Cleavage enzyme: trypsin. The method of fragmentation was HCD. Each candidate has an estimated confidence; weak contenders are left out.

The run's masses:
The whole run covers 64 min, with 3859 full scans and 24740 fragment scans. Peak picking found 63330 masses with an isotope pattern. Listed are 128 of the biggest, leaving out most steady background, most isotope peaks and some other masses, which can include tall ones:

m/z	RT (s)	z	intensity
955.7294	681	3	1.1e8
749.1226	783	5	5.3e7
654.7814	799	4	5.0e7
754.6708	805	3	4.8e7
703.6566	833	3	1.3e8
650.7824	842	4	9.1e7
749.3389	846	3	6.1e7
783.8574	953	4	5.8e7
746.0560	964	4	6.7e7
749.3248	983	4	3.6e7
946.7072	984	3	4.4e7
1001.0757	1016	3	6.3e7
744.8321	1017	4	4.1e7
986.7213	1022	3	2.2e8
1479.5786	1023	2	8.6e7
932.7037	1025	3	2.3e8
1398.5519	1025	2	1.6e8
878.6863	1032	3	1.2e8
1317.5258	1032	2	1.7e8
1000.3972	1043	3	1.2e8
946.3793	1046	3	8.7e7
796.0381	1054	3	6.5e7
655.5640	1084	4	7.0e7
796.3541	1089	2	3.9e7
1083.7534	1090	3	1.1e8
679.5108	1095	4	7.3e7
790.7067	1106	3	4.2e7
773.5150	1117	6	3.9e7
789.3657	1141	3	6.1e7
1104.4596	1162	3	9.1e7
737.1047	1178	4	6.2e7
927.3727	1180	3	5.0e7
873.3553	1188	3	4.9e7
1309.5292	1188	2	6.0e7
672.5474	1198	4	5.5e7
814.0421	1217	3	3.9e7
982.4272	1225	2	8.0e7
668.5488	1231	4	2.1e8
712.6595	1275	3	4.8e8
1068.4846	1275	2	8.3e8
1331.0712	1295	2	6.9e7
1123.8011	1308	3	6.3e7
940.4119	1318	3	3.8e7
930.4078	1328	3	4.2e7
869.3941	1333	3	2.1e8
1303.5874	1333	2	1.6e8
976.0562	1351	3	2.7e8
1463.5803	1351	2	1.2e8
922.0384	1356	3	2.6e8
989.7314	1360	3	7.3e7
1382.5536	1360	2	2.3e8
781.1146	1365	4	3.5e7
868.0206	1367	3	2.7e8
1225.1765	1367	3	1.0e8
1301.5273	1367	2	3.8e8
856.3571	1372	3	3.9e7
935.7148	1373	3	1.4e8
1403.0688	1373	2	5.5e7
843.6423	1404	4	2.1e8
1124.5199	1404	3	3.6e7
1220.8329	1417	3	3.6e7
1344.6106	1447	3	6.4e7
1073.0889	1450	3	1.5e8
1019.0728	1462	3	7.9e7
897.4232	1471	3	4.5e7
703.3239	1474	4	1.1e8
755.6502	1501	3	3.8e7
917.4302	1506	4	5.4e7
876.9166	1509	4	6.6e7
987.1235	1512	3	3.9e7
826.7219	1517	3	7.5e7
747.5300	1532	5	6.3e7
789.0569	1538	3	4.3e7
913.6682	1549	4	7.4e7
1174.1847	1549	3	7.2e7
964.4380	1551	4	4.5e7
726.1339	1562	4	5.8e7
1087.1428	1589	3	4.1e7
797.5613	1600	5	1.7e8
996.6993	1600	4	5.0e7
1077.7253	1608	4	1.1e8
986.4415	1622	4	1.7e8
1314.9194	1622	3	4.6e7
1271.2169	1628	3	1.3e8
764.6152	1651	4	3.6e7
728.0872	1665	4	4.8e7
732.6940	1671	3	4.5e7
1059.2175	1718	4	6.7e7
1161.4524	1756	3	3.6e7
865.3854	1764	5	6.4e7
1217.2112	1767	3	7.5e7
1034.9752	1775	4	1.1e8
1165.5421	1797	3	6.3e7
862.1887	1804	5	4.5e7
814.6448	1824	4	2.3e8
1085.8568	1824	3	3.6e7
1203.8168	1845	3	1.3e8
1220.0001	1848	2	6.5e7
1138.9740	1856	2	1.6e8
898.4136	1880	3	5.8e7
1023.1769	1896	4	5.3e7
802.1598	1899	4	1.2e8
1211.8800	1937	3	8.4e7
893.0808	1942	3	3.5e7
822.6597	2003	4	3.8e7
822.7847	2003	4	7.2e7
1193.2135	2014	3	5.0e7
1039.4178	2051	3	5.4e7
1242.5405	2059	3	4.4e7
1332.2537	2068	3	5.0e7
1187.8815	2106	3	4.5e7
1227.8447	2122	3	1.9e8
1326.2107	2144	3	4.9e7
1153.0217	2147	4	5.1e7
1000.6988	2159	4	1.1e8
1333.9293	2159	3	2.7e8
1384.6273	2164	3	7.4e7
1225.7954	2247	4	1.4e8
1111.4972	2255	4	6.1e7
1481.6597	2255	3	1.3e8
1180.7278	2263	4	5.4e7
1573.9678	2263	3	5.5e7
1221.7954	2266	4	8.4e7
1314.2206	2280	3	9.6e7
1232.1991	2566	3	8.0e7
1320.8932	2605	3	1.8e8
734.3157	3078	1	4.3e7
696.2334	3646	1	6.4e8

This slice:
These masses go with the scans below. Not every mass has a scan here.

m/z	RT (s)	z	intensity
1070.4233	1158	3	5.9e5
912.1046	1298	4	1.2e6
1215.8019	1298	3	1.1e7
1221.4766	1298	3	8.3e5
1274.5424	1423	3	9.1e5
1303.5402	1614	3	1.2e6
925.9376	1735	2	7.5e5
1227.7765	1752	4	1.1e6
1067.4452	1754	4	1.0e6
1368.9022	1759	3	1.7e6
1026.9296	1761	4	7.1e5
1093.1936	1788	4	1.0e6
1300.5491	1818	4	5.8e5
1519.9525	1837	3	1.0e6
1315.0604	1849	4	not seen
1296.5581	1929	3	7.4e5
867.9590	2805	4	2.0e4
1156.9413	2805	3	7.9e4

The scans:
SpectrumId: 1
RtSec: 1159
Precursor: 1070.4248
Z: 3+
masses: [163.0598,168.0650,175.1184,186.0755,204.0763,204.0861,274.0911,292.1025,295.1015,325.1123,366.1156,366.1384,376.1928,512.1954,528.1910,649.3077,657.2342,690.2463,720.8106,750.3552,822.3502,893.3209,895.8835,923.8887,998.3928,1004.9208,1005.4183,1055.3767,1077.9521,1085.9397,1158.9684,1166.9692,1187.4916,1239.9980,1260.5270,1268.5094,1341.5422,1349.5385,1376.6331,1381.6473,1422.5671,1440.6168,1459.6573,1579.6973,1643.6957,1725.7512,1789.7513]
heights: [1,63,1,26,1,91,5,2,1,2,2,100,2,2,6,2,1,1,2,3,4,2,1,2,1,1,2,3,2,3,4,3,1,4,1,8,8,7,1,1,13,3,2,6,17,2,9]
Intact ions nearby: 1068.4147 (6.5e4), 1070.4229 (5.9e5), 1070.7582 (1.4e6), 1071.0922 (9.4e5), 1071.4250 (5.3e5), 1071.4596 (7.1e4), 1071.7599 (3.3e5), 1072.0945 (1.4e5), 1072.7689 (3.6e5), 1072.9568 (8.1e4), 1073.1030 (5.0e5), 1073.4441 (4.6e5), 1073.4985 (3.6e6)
Fragment assignments:
mz,ion
168.0650,HexNAc-2H2O oxonium
175.1184,y1
186.0755,HexNAc-H2O oxonium
204.0861,HexNAc oxonium
366.1384,HexHexNAc oxonium
376.1928,y3
512.1954,HexHexNAcFuc oxonium
528.1910,Hex2HexNAc oxonium
649.3077,y5
720.8106,Y0^2+
750.3552,y6
822.3502,Y1^2+
923.8887,Y2^2+
1004.9208,Y3^2+
1005.4183,Y3^2+ isotope
1085.9397,Y4^2+
1166.9692,Y5^2+
1440.6168,Y0
1643.6957,Y1
1789.7513,Y1+Fuc
Interpretation: M[Oxidation]DGASNVTC[Carbamidomethyl]INSR, glycosylated (about 1769 Da of glycan, composition uncertain) - fairly confident

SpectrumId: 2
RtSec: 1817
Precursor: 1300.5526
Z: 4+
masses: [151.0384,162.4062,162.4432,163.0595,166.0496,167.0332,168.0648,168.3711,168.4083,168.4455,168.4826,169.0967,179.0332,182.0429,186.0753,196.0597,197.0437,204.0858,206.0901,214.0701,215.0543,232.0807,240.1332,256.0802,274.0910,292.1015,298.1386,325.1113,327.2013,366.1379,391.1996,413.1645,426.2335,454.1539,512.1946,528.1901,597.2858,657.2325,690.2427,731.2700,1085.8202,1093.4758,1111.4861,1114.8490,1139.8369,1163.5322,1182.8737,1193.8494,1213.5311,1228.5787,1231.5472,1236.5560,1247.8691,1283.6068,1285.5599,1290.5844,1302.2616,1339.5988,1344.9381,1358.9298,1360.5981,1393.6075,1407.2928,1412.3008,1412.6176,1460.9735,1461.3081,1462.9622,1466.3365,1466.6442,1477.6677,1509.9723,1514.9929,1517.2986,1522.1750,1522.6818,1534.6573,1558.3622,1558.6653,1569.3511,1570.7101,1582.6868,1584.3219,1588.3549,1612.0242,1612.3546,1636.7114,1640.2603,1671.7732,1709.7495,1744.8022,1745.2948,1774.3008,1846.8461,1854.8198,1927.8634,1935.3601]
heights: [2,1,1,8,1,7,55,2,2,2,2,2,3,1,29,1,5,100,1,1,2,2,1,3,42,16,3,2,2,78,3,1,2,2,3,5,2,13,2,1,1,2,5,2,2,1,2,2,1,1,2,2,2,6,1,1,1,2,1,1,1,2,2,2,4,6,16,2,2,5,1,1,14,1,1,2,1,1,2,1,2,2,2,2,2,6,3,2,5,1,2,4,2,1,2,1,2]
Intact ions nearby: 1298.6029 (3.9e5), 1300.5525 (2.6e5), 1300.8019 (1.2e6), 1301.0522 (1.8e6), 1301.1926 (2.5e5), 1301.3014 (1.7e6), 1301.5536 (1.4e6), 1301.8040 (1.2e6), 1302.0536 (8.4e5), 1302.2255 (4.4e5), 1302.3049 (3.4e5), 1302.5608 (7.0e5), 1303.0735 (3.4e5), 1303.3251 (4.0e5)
Fragment assignments: -
Interpretation: none found

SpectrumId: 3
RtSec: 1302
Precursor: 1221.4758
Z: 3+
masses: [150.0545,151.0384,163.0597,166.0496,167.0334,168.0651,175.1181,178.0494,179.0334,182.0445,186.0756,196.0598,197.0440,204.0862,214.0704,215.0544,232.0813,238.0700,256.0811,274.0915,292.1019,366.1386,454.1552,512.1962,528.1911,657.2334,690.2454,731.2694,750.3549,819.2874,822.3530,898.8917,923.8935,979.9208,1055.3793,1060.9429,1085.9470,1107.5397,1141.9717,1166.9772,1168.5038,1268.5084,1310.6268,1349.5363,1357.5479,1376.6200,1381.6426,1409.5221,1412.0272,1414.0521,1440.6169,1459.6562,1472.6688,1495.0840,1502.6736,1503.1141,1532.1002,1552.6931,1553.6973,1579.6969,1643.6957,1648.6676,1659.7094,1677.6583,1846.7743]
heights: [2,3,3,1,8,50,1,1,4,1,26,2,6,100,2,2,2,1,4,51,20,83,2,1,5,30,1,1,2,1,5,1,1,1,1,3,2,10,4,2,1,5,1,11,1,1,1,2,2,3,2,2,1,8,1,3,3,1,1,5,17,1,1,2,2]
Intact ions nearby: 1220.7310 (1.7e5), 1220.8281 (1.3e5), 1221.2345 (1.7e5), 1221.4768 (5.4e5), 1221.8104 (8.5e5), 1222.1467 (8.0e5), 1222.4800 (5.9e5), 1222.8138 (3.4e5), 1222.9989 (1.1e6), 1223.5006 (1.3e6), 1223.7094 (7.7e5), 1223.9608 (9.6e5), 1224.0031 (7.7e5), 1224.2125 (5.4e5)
Fragment assignments: -
Interpretation: no reliable match

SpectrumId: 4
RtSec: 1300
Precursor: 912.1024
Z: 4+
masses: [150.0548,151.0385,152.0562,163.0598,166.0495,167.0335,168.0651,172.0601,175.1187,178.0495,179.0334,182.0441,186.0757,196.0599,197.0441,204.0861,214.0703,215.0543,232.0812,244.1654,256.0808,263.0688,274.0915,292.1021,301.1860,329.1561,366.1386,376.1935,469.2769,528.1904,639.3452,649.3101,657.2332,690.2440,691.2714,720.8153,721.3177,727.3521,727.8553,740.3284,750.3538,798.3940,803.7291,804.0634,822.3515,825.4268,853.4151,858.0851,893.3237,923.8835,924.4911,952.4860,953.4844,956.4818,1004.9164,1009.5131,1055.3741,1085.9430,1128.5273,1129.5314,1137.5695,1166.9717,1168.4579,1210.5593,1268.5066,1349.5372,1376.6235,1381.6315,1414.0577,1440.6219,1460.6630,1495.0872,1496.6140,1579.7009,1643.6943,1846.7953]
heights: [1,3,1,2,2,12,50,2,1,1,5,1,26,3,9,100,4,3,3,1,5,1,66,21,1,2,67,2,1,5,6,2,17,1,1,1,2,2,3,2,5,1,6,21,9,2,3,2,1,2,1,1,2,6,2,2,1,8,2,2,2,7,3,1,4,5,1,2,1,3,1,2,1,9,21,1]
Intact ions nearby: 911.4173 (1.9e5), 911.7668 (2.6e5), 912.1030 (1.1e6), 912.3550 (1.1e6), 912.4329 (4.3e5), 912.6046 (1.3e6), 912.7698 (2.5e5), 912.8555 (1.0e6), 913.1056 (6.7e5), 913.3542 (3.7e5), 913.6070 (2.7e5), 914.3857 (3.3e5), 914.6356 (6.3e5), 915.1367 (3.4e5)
Fragment assignments:
mz,ion
168.0651,HexNAc-2H2O oxonium
175.1187,y1
186.0757,HexNAc-H2O oxonium
204.0861,HexNAc oxonium
263.0688,b2
274.0915,NeuAc-H2O oxonium
292.1021,NeuAc oxonium
366.1386,HexHexNAc oxonium
376.1935,y3
528.1904,Hex2HexNAc oxonium
649.3101,y5
657.2332,HexHexNAcNeuAc oxonium
691.2714,b7
720.8153,Y0^2+
721.3177,Y0^2+ isotope
750.3538,y6
822.3515,Y1^2+
923.8835,Y2^2+
1004.9164,Y3^2+
1085.9430,Y4^2+
1166.9717,Y5^2+
1440.6219,Y0
1643.6943,Y1
Interpretation: M[Oxidation]DGASN[Glycan:HexNAc4Hex5NeuAc2]VTC[Carbamidomethyl]INSR - fairly confident

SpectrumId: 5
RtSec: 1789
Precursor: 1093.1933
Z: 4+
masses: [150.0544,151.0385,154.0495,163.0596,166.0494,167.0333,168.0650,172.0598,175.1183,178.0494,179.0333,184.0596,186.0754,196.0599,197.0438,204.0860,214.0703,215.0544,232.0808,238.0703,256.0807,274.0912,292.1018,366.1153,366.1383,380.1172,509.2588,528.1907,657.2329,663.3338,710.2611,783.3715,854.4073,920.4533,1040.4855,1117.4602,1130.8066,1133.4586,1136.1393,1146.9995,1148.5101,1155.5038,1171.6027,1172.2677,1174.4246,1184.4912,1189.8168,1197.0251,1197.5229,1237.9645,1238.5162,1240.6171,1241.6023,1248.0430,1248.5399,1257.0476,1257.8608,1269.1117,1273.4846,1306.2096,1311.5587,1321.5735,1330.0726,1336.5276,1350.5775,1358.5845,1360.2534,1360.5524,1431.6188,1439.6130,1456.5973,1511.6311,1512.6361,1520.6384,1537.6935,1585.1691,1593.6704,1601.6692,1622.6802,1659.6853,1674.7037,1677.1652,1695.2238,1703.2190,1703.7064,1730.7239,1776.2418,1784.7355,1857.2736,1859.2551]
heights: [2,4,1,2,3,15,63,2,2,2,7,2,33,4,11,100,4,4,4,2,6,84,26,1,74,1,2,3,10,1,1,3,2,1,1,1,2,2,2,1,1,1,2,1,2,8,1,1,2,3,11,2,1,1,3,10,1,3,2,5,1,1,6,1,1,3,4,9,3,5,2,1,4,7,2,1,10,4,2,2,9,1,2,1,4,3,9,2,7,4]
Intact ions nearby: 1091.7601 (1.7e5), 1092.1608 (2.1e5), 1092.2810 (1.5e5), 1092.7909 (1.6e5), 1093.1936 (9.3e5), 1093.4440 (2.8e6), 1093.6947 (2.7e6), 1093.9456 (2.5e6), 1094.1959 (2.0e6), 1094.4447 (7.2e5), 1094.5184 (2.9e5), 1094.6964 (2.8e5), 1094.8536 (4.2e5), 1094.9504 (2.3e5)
Fragment assignments:
mz,ion
168.0650,HexNAc-2H2O oxonium
175.1183,y1
186.0754,HexNAc-H2O oxonium
204.0860,HexNAc oxonium
274.0912,NeuAc-H2O oxonium
292.1018,NeuAc oxonium
366.1383,HexHexNAc oxonium
528.1907,Hex2HexNAc oxonium
657.2329,HexHexNAcNeuAc oxonium
1155.5038,Y0^2+
1174.4246,b9
1257.0476,Y1^2+
1273.4846,b10
1330.0726,Y1+Fuc^2+
1358.5845,Y2^2+
1431.6188,Y2+Fuc^2+
1439.6130,Y3^2+
1520.6384,Y4^2+
1601.6692,Y5^2+
1659.6853,b13
1730.7239,b14
Interpretation: ENSGYYYC[Carbamidomethyl]HVSLWAPGHN[Glycan:HexNAc4Hex5Fuc1NeuAc1]R - fairly confident

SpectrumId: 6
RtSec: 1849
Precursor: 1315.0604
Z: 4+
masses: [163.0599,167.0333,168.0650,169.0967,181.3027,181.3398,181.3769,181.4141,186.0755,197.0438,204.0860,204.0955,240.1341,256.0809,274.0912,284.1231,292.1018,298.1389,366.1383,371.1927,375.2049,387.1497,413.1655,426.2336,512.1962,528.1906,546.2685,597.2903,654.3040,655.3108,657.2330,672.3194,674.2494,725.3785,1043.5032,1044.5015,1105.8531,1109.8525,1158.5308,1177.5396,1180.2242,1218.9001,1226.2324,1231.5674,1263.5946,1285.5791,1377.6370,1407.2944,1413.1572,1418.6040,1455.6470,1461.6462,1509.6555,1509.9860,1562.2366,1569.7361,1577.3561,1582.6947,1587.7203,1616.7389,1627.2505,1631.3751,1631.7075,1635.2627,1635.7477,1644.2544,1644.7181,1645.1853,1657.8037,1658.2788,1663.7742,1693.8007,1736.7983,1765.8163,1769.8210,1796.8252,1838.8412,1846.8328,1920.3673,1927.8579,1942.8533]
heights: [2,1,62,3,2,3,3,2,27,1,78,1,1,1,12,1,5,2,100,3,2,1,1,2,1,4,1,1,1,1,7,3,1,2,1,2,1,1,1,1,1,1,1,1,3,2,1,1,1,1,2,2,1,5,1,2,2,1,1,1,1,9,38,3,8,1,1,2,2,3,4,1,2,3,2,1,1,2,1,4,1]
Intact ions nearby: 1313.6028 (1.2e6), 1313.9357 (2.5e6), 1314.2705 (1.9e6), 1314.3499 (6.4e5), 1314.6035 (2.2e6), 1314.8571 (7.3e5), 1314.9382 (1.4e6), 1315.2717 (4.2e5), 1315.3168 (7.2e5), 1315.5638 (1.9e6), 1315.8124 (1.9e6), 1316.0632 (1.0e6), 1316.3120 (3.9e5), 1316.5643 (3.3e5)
Fragment assignments: -
Interpretation: not identified

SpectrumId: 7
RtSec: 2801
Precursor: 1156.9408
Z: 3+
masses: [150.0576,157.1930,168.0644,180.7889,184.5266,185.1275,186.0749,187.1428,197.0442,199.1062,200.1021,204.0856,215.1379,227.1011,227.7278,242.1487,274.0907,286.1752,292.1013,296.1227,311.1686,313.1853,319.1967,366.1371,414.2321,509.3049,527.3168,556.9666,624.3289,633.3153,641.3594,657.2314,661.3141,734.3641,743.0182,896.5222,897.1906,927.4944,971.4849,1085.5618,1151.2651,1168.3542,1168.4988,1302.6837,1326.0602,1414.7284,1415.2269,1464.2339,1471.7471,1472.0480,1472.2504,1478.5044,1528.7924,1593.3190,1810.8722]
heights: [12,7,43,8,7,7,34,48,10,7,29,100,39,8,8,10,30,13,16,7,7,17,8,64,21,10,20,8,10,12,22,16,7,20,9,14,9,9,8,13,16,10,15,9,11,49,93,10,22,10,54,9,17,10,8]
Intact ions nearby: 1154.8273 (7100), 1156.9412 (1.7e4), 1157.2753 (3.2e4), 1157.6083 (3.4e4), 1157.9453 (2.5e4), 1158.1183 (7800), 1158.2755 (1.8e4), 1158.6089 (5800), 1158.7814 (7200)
Fragment assignments:
mz,ion
187.1428,a2
215.1379,b2
286.1752,b3
313.1853,internal LAQ
319.1967,y3
414.2321,b4
509.3049,b5-H2O
527.3168,b5
624.3289,b6-NH3
633.3153,y6
641.3594,b6
661.3141,internal PESSLF
734.3641,y7
971.4849,y18^2+
1085.5618,y30^3+
1151.2651,p-NH3^3+
1302.6837,b24-H2O^2+
1414.7284,y26^2+
1415.2269,y26^2+ isotope
1471.7471,y27^2+
1472.2504,y27^2+ isotope
Interpretation: TLAQLNPESSLFIIASKTFTTQETITNAETAK - fairly confident

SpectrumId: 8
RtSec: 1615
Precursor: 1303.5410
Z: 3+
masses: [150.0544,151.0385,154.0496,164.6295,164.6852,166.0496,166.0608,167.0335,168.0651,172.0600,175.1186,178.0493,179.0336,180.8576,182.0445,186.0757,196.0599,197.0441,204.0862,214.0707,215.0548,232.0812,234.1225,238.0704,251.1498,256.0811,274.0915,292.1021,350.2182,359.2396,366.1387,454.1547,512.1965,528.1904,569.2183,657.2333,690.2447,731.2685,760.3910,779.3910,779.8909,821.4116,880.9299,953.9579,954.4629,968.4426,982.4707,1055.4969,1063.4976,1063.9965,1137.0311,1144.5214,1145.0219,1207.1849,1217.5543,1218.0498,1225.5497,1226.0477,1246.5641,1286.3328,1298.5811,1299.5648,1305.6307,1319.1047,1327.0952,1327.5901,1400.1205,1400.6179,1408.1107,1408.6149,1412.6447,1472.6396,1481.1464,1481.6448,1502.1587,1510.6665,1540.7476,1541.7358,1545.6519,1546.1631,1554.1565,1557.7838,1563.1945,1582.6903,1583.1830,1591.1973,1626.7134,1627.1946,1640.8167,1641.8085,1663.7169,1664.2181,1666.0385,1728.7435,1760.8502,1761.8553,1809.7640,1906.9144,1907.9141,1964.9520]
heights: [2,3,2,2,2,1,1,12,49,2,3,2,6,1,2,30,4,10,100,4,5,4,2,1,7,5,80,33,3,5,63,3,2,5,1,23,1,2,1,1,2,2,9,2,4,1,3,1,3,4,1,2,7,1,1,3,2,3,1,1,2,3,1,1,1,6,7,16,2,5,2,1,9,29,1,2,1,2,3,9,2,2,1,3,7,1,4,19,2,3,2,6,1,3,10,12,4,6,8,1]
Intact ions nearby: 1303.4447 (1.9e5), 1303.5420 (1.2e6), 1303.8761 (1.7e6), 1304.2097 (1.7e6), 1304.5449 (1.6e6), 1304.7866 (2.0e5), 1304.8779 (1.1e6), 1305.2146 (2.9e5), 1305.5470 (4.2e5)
Fragment assignments:
mz,ion
168.0651,HexNAc-2H2O oxonium
175.1186,y1
186.0757,HexNAc-H2O oxonium
204.0862,HexNAc oxonium
251.1498,b2
274.0915,NeuAc-H2O oxonium
292.1021,NeuAc oxonium
350.2182,b3
359.2396,y3
366.1387,HexHexNAc oxonium
512.1965,HexHexNAcFuc oxonium
528.1904,Hex2HexNAc oxonium
657.2333,HexHexNAcNeuAc oxonium
760.3910,y8
779.3910,Y0^2+
779.8909,Y0^2+ isotope
880.9299,Y1^2+
953.9579,Y1+Fuc^2+
954.4629,Y1+Fuc^2+ isotope
982.4707,Y2^2+
1055.4969,Y2+Fuc^2+
1063.4976,Y3^2+
1063.9965,Y3^2+ isotope
1144.5214,Y4^2+
1225.5497,Y5^2+
1226.0477,Y5^2+ isotope
1557.7838,Y0
1760.8502,Y1
1761.8553,Y1 isotope
1906.9144,Y1+Fuc
1907.9141,Y1+Fuc isotope
Interpretation: LHVGNYN[Glycan:HexNAc4Hex5Fuc1NeuAc2]GTAGDALR - fairly confident

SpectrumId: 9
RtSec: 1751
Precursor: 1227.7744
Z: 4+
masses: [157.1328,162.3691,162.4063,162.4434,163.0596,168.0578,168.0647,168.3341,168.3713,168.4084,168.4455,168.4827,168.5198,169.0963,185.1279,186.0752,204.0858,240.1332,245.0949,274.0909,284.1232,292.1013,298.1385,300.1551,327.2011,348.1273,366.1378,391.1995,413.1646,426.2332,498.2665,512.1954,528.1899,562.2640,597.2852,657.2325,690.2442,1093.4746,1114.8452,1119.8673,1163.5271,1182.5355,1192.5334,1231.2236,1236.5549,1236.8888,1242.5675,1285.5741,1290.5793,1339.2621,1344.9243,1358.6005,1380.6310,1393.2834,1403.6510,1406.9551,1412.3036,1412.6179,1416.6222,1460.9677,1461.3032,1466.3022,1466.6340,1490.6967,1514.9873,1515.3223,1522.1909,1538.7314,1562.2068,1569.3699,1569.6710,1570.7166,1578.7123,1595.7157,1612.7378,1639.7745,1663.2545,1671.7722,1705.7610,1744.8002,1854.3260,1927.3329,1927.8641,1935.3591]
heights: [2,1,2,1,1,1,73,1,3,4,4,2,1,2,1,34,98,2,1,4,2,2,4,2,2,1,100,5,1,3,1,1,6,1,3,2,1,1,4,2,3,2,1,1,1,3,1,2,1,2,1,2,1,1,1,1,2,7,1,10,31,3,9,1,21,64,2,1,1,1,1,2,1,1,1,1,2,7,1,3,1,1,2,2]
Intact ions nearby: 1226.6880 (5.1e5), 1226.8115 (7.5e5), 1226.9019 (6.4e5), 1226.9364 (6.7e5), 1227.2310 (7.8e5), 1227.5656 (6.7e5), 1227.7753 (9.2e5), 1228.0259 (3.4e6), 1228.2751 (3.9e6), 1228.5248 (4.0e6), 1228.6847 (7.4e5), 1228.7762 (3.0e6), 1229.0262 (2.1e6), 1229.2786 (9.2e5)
Fragment assignments:
mz,ion
157.1328,a2
168.0647,HexNAc-2H2O oxonium
169.0963,internal PA
185.1279,b2
186.0752,HexNAc-H2O oxonium
204.0858,HexNAc oxonium
245.0949,internal PM[Oxidation]
284.1232,internal DPA
298.1385,internal PAE
300.1551,b3
327.2011,y3-CH4SO
366.1378,HexHexNAc oxonium
391.1995,y3
413.1646,internal DPAE
426.2332,internal PAEK
498.2665,y5-CH4SO
512.1954,HexHexNAcFuc oxonium
528.1899,Hex2HexNAc oxonium
562.2640,y5
597.2852,b6
1114.8452,Y1^3+
1163.5271,Y1+Fuc^3+
1182.5355,Y2^3+
1192.5334,y10
1231.2236,Y2+Fuc^3+
1236.5549,Y3^3+
1236.8888,Y3^3+ isotope
1290.5793,Y4^3+
1416.6222,y12
1671.7722,Y1^2+
1744.8002,Y1+Fuc^2+
1854.3260,Y3^2+
1935.3591,Y4^2+
Interpretation: ALDPAEKPLC[Carbamidomethyl]LSNENASHVEC[Carbamidomethyl]ELGNPM[Oxidation]K carrying about 1769 Da of N-glycan of unsettled composition - fairly confident

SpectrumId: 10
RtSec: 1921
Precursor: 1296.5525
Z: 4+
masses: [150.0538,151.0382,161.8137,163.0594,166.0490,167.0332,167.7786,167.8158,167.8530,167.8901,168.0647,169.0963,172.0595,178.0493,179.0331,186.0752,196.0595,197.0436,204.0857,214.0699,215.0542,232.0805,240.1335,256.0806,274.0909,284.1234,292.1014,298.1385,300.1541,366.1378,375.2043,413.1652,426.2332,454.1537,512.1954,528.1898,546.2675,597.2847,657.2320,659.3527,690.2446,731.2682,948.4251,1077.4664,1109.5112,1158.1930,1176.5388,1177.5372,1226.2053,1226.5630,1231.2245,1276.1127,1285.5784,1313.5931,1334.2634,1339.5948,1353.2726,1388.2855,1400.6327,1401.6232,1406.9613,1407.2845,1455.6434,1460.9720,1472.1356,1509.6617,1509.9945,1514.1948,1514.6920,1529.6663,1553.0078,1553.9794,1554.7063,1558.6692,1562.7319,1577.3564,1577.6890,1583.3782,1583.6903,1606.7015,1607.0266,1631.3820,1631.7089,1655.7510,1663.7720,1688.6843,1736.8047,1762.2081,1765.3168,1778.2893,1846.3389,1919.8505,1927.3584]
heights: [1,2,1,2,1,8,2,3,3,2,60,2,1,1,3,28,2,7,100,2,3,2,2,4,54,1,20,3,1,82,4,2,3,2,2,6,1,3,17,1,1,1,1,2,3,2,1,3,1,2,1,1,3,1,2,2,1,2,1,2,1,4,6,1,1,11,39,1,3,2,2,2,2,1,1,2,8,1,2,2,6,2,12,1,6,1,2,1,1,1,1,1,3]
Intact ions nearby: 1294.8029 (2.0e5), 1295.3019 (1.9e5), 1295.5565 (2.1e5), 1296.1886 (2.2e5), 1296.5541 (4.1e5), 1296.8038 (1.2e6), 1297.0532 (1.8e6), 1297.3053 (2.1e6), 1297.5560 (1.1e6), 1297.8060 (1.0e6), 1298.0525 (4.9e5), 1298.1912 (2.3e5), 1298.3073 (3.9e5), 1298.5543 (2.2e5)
Fragment assignments:
mz,ion
168.0647,HexNAc-2H2O oxonium
169.0963,internal PA
186.0752,HexNAc-H2O oxonium
204.0857,HexNAc oxonium
274.0909,NeuAc-H2O oxonium
284.1234,internal DPA
292.1014,NeuAc oxonium
298.1385,internal PAE
300.1541,b3
366.1378,HexHexNAc oxonium
375.2043,y3
413.1652,internal DPAE
426.2332,internal PAEK
512.1954,HexHexNAcFuc oxonium
528.1898,Hex2HexNAc oxonium
546.2675,y5
597.2847,b6
657.2320,HexHexNAcNeuAc oxonium
659.3527,y6
948.4251,y8
1077.4664,y9
1109.5112,Y1^3+
1158.1930,Y1+Fuc^3+
1176.5388,y10
1231.2245,Y3^3+
1313.5931,y11
1400.6327,y12
1663.7720,Y1^2+
1736.8047,Y1+Fuc^2+
1765.3168,Y2^2+
1846.3389,Y3^2+
1927.3584,Y4^2+
Interpretation: ALDPAEKPLC[Carbamidomethyl]LSNEN[Glycan:HexNAc4Hex5Fuc1NeuAc1]ASHVEC[Carbamidomethyl]ELGNPMK - fairly confident

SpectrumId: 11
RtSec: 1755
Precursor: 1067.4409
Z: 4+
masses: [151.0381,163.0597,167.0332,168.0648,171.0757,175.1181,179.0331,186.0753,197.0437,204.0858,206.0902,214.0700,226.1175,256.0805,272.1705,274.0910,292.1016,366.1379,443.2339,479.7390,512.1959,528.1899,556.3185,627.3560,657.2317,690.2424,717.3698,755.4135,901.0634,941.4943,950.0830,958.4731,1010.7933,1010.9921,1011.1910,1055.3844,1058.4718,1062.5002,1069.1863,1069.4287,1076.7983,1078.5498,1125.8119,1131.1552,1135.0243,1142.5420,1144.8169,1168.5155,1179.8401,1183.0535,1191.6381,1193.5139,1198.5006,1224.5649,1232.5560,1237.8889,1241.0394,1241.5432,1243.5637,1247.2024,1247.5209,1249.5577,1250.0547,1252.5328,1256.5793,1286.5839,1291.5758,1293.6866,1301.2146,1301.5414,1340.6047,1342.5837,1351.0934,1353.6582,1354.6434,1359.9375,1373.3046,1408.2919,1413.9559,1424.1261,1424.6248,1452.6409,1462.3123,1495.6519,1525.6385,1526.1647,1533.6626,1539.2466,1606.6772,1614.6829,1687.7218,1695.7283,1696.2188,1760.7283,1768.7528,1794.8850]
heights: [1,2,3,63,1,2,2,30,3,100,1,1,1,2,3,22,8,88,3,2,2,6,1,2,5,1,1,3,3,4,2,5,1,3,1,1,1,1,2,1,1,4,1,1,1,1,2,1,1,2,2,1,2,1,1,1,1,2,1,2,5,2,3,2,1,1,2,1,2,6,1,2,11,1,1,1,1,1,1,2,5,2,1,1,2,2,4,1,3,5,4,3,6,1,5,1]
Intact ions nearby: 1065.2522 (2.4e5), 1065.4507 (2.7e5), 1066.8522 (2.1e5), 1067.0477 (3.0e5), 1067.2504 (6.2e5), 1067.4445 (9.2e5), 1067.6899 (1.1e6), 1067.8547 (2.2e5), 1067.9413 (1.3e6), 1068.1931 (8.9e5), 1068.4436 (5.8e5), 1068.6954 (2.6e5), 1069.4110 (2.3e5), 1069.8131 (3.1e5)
Fragment assignments:
mz,ion
168.0648,HexNAc-2H2O oxonium
175.1181,y1
186.0753,HexNAc-H2O oxonium
204.0858,HexNAc oxonium
272.1705,y2
366.1379,HexHexNAc oxonium
443.2339,y4
512.1959,HexHexNAcFuc oxonium
528.1899,Hex2HexNAc oxonium
556.3185,y5
627.3560,y6
755.4135,y7
901.0634,Y1^3+
941.4943,y8
1076.7983,Y4^3+
1078.5498,y9
1191.6381,y10
1249.5577,Y0^2+
1250.0547,Y0^2+ isotope
1351.0934,Y1^2+
1424.1261,Y1+Fuc^2+
1424.6248,Y1+Fuc^2+ isotope
1452.6409,Y2^2+
1533.6626,Y3^2+
1614.6829,Y4^2+
Interpretation: C[Carbamidomethyl]SGDGLDSDGNQTLHWQAIGNPR plus an N-glycan near 1769 Da; its composition is open - fairly confident

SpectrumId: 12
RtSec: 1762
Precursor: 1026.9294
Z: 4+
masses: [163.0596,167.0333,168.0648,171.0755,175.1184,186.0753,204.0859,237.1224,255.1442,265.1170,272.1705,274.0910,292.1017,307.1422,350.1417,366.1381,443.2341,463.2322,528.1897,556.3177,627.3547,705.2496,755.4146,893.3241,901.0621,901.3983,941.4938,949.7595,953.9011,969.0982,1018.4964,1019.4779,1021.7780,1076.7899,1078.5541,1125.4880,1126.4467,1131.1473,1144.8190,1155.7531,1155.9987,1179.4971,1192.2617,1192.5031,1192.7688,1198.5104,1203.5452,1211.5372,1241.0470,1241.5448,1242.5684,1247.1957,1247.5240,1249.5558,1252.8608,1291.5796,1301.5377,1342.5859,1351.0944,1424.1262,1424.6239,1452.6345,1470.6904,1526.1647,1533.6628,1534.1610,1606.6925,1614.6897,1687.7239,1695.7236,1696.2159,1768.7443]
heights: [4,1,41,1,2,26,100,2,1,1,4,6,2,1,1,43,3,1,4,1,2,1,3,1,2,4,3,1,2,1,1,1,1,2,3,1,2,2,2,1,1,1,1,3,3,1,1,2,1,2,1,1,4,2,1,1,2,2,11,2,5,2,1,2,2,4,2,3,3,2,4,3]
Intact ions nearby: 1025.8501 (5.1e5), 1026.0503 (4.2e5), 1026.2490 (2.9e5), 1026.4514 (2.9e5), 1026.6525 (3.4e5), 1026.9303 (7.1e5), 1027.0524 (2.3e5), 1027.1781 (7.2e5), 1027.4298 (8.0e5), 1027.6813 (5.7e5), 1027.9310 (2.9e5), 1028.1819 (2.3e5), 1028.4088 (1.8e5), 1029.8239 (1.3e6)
Fragment assignments:
mz,ion
168.0648,HexNAc-2H2O oxonium
175.1184,y1
186.0753,HexNAc-H2O oxonium
204.0859,HexNAc oxonium
255.1442,y2-NH3
272.1705,y2
366.1381,HexHexNAc oxonium
443.2341,y4
528.1897,Hex2HexNAc oxonium
556.3177,y5
627.3547,y6
705.2496,b7
755.4146,y7
901.0621,Y1^3+
901.3983,Y1^3+ isotope
941.4938,y8
949.7595,Y1+Fuc^3+
1076.7899,Y4^3+
1078.5541,y9
1249.5558,Y0^2+
1351.0944,Y1^2+
1424.1262,Y1+Fuc^2+
1424.6239,Y1+Fuc^2+ isotope
1452.6345,Y2^2+
1533.6628,Y3^2+
1534.1610,Y3^2+ isotope
1614.6897,Y4^2+
1695.7236,Y5^2+
1696.2159,Y5^2+ isotope
Interpretation: C[Carbamidomethyl]SGDGLDSDGNQTLHWQAIGNPR with an N-glycan of about 1607 Da, composition not settled - fairly confident

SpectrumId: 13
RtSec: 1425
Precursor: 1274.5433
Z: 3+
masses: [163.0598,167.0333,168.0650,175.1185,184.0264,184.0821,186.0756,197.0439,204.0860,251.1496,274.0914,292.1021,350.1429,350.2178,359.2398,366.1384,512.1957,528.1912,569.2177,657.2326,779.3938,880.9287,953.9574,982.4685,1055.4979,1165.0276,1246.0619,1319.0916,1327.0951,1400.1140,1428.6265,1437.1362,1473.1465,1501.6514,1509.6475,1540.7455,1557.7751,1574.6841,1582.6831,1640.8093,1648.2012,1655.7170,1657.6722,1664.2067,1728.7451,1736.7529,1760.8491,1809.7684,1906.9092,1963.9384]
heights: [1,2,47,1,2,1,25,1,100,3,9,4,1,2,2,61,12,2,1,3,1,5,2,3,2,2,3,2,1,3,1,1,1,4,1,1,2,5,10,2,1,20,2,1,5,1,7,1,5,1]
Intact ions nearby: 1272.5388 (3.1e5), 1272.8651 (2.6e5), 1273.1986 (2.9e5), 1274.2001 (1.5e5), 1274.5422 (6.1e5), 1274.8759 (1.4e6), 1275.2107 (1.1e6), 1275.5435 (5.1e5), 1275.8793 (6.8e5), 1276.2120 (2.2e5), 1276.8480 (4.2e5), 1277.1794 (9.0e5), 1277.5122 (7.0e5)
Fragment assignments:
mz,ion
168.0650,HexNAc-2H2O oxonium
175.1185,y1
186.0756,HexNAc-H2O oxonium
204.0860,HexNAc oxonium
251.1496,b2
274.0914,NeuAc-H2O oxonium
292.1021,NeuAc oxonium
350.2178,b3
359.2398,y3
366.1384,HexHexNAc oxonium
512.1957,HexHexNAcFuc oxonium
528.1912,Hex2HexNAc oxonium
657.2326,HexHexNAcNeuAc oxonium
779.3938,Y0^2+
880.9287,Y1^2+
953.9574,Y1+Fuc^2+
982.4685,Y2^2+
1055.4979,Y2+Fuc^2+
1557.7751,Y0
1760.8491,Y1
1906.9092,Y1+Fuc
1963.9384,Y2
Interpretation: LHVGNYN[Glycan:HexNAc5Hex5Fuc1NeuAc1]GTAGDALR via the M+1 peak - fairly confident

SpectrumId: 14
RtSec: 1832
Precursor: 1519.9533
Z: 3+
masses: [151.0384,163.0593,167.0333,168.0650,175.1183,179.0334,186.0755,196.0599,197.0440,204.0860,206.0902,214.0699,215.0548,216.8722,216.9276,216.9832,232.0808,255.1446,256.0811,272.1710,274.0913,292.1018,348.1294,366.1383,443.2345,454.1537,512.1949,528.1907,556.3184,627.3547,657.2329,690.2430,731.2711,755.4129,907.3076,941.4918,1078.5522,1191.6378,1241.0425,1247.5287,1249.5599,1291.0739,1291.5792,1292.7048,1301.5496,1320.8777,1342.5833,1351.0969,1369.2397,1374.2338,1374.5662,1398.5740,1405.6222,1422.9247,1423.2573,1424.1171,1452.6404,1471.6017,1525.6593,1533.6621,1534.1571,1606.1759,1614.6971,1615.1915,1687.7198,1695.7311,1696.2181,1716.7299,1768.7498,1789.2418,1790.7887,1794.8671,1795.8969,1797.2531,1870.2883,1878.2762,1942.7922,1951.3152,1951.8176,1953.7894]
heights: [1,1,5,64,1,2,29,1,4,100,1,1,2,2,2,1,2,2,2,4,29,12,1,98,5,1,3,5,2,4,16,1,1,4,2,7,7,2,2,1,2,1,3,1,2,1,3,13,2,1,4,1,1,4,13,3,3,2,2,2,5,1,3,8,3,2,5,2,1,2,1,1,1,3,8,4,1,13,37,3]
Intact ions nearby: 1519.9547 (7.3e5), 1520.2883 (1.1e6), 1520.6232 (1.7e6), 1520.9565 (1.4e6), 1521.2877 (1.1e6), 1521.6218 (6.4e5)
Fragment assignments:
mz,ion
168.0650,HexNAc-2H2O oxonium
175.1183,y1
186.0755,HexNAc-H2O oxonium
204.0860,HexNAc oxonium
255.1446,y2-NH3
272.1710,y2
274.0913,NeuAc-H2O oxonium
292.1018,NeuAc oxonium
366.1383,HexHexNAc oxonium
443.2345,y4
512.1949,HexHexNAcFuc oxonium
528.1907,Hex2HexNAc oxonium
556.3184,y5
627.3547,y6
657.2329,HexHexNAcNeuAc oxonium
755.4129,y7
907.3076,b9
941.4918,y8
1078.5522,y9
1191.6378,y10
1249.5599,Y0^2+
1351.0969,Y1^2+
1424.1171,Y1+Fuc^2+
1452.6404,Y2^2+
1525.6593,Y2+Fuc^2+
1533.6621,Y3^2+
1534.1571,Y3^2+ isotope
1614.6971,Y4^2+
1615.1915,Y4^2+ isotope
1942.7922,b18
Interpretation: C[Carbamidomethyl]SGDGLDSDGN[Glycan:HexNAc4Hex5Fuc1NeuAc1]QTLHWQAIGNPR - fairly confident

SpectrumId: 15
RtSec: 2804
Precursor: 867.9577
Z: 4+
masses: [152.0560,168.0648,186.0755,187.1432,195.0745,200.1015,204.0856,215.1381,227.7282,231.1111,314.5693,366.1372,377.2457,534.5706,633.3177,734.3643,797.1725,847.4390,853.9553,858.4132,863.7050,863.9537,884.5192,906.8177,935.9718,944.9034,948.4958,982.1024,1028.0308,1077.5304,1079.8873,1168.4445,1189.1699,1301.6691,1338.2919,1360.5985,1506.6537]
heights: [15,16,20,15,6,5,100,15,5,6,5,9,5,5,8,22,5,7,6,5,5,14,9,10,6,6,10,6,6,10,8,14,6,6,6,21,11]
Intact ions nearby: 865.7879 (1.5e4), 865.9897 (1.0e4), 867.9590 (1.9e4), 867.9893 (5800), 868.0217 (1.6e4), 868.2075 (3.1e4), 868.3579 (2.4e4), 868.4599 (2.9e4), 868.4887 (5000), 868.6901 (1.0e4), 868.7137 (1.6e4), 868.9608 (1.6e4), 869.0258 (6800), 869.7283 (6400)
Same neutral mass as scan 7, in a different charge state and at about the same time. Recurring here: that scan's b2, y6 and y7.
Fragment assignments:
mz,ion
187.1432,a2
215.1381,b2
633.3177,y6
734.3643,y7
863.7050,p-NH3^4+
863.9537,p-NH3^4+ isotope
935.9718,y17^2+
948.4958,y9
1028.0308,y19^2+
1077.5304,y10
1301.6691,b12
Interpretation: TLAQLNPESSLFIIASKTFTTQETITNAETAK - fairly confident

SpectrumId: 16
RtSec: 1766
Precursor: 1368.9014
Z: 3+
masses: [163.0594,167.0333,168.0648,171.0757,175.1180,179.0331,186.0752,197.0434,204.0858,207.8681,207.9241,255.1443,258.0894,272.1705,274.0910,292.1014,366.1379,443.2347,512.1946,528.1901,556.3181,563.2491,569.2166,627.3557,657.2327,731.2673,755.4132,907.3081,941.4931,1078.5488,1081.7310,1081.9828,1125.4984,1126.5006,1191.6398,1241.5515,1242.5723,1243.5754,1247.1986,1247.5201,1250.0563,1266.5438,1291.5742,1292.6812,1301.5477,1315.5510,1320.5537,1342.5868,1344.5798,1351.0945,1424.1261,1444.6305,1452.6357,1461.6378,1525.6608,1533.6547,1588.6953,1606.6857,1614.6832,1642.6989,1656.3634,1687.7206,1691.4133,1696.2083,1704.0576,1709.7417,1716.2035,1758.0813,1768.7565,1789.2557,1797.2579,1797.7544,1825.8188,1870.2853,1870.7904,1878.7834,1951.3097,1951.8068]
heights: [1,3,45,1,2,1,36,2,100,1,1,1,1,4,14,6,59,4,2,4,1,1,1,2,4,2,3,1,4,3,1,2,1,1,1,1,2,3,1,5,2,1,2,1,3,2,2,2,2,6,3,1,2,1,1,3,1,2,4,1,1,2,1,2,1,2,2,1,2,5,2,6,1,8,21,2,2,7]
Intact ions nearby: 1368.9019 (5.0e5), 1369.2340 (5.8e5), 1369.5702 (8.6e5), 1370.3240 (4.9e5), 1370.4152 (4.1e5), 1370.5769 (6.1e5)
Fragment assignments:
mz,ion
168.0648,HexNAc-2H2O oxonium
175.1180,y1
186.0752,HexNAc-H2O oxonium
204.0858,HexNAc oxonium
255.1443,y2-NH3
272.1705,y2
366.1379,HexHexNAc oxonium
443.2347,y4
512.1946,HexHexNAcFuc oxonium
528.1901,Hex2HexNAc oxonium
556.3181,y5
627.3557,y6
755.4132,y7
907.3081,b9
941.4931,y8
1078.5488,y9
1191.6398,y10
1292.6812,y11
1351.0945,Y1^2+
1424.1261,Y1+Fuc^2+
1452.6357,Y2^2+
1525.6608,Y2+Fuc^2+
1533.6547,Y3^2+
1614.6832,Y4^2+
Interpretation: C[Carbamidomethyl]SGDGLDSDGNQTLHWQAIGNPR with an N-glycan of about 1607 Da, composition not settled - fairly confident

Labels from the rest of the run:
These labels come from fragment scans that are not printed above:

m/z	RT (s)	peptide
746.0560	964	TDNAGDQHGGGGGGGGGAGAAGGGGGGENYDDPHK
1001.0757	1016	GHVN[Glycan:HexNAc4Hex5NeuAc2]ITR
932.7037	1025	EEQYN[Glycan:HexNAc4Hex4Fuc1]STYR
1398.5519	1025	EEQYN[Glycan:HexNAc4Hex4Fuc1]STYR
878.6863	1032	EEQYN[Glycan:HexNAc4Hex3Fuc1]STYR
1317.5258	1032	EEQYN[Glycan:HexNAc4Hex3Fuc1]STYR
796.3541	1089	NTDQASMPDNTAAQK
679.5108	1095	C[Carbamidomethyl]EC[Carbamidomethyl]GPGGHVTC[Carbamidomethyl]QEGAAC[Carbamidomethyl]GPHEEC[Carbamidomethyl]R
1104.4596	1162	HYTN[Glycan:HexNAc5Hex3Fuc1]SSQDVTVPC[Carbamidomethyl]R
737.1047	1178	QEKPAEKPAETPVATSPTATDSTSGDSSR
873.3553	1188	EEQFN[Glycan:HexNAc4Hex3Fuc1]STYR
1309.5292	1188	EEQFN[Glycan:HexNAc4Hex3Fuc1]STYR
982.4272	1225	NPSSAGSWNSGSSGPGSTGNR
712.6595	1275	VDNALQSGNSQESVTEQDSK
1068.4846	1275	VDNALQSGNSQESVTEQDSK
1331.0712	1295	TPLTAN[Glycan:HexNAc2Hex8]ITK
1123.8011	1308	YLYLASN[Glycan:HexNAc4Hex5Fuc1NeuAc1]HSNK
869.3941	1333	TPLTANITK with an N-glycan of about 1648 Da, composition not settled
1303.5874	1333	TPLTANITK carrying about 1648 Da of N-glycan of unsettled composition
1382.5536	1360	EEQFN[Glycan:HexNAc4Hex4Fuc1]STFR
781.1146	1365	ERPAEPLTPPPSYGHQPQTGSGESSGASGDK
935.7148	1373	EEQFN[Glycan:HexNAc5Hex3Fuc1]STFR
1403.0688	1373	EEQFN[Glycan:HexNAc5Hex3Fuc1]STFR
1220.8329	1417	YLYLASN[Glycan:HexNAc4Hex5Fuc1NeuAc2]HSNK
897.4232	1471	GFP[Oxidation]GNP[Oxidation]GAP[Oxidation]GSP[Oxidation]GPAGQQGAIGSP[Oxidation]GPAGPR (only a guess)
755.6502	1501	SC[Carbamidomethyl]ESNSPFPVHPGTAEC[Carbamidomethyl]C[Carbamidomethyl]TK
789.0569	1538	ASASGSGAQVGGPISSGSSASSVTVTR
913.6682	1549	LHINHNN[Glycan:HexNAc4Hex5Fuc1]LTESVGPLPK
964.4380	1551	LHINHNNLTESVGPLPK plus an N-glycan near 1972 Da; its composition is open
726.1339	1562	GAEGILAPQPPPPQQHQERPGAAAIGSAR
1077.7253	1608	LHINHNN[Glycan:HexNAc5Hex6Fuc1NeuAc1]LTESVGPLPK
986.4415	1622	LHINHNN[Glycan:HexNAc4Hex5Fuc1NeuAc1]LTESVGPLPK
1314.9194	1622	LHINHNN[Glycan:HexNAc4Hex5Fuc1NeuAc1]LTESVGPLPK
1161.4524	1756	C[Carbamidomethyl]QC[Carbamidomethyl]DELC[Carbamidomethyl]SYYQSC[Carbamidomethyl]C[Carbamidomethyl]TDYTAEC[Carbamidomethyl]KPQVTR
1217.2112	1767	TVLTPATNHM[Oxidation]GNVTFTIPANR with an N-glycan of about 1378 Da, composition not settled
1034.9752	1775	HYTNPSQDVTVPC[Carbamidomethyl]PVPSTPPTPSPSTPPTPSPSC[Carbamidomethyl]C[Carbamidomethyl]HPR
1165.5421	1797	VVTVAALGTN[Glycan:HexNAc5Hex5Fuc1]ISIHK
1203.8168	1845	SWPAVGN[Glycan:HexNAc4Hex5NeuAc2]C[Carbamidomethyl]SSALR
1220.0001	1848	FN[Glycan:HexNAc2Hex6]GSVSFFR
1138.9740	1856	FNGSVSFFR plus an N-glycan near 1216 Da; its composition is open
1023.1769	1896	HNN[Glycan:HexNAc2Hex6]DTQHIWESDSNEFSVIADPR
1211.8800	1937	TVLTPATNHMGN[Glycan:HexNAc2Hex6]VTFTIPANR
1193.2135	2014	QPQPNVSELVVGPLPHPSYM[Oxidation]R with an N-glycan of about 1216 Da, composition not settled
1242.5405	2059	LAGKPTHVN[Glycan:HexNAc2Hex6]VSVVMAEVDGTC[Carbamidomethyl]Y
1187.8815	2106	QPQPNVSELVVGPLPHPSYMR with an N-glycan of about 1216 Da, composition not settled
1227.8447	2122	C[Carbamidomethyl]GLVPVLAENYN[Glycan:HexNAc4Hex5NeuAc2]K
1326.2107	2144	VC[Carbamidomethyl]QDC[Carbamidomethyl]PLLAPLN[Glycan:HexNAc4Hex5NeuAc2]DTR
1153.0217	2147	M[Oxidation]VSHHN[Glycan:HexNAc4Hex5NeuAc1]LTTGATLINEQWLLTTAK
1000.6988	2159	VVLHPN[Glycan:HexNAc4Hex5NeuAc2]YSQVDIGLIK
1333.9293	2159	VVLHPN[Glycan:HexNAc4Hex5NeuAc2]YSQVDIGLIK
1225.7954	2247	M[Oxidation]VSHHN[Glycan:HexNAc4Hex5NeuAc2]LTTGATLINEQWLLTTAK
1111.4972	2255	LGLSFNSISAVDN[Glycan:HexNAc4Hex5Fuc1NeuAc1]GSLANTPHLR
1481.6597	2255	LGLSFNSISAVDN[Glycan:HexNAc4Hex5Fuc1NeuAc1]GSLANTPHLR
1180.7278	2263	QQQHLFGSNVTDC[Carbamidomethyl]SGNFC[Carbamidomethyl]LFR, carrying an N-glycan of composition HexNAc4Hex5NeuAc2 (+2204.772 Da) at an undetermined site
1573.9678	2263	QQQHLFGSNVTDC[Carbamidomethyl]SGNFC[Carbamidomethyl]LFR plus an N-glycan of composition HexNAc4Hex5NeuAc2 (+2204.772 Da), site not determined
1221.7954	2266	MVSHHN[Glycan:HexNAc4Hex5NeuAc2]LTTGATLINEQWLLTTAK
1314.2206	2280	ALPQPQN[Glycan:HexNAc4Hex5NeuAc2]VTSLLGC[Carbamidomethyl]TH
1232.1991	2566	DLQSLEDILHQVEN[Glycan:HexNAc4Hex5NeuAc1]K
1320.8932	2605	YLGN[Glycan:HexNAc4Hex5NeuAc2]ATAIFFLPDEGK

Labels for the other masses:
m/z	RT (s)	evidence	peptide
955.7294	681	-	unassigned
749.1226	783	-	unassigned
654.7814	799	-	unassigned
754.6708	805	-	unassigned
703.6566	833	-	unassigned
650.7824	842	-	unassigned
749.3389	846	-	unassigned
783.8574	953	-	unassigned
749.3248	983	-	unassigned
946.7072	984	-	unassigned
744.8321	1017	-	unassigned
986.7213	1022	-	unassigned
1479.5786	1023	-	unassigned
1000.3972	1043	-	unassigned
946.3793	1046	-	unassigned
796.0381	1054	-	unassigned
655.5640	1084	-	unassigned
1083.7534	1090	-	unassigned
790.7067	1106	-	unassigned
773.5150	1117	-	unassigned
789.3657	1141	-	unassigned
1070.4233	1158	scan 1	M[Oxidation]DGASNVTC[Carbamidomethyl]INSR plus an N-glycan near 1769 Da; its composition is open
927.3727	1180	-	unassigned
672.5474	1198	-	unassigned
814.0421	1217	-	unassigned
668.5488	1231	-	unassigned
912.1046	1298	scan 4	M[Oxidation]DGASN[Glycan:HexNAc4Hex5NeuAc2]VTC[Carbamidomethyl]INSR
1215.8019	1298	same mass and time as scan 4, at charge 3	M[Oxidation]DGASN[Glycan:HexNAc4Hex5NeuAc2]VTC[Carbamidomethyl]INSR
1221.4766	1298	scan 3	unassigned
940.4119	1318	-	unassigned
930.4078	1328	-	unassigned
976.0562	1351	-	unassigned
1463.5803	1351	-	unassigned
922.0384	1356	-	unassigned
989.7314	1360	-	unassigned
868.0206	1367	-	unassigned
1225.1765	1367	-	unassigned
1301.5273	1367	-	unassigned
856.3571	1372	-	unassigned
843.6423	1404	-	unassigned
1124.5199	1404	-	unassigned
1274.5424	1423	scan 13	LHVGNYN[Glycan:HexNAc5Hex5Fuc1NeuAc1]GTAGDALR via the M+1 peak
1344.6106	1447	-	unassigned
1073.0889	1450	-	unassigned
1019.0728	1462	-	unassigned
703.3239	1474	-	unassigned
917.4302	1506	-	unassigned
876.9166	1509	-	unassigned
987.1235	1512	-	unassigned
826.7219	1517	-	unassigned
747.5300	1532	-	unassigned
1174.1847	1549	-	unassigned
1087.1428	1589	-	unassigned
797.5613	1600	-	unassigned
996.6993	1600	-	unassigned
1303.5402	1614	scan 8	LHVGNYN[Glycan:HexNAc4Hex5Fuc1NeuAc2]GTAGDALR
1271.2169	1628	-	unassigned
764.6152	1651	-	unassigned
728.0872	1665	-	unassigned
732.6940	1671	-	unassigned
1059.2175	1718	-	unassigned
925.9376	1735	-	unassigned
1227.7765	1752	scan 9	ALDPAEKPLC[Carbamidomethyl]LSNENASHVEC[Carbamidomethyl]ELGNPM[Oxidation]K with an N-glycan of about 1769 Da, composition not settled
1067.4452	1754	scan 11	C[Carbamidomethyl]SGDGLDSDGNQTLHWQAIGNPR carrying about 1769 Da of N-glycan of unsettled composition
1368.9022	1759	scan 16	C[Carbamidomethyl]SGDGLDSDGNQTLHWQAIGNPR carrying about 1607 Da of N-glycan of unsettled composition
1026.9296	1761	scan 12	C[Carbamidomethyl]SGDGLDSDGNQTLHWQAIGNPR plus an N-glycan near 1607 Da; its composition is open
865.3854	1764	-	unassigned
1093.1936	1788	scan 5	ENSGYYYC[Carbamidomethyl]HVSLWAPGHN[Glycan:HexNAc4Hex5Fuc1NeuAc1]R
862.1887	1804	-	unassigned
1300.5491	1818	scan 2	unassigned
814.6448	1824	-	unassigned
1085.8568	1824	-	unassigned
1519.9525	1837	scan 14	C[Carbamidomethyl]SGDGLDSDGN[Glycan:HexNAc4Hex5Fuc1NeuAc1]QTLHWQAIGNPR
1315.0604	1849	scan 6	unassigned
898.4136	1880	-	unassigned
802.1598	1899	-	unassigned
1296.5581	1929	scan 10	ALDPAEKPLC[Carbamidomethyl]LSNEN[Glycan:HexNAc4Hex5Fuc1NeuAc1]ASHVEC[Carbamidomethyl]ELGNPMK
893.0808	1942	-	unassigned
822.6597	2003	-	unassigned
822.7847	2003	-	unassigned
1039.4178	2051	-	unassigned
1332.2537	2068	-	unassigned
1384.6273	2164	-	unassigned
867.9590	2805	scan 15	TLAQLNPESSLFIIASKTFTTQETITNAETAK
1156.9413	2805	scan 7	TLAQLNPESSLFIIASKTFTTQETITNAETAK
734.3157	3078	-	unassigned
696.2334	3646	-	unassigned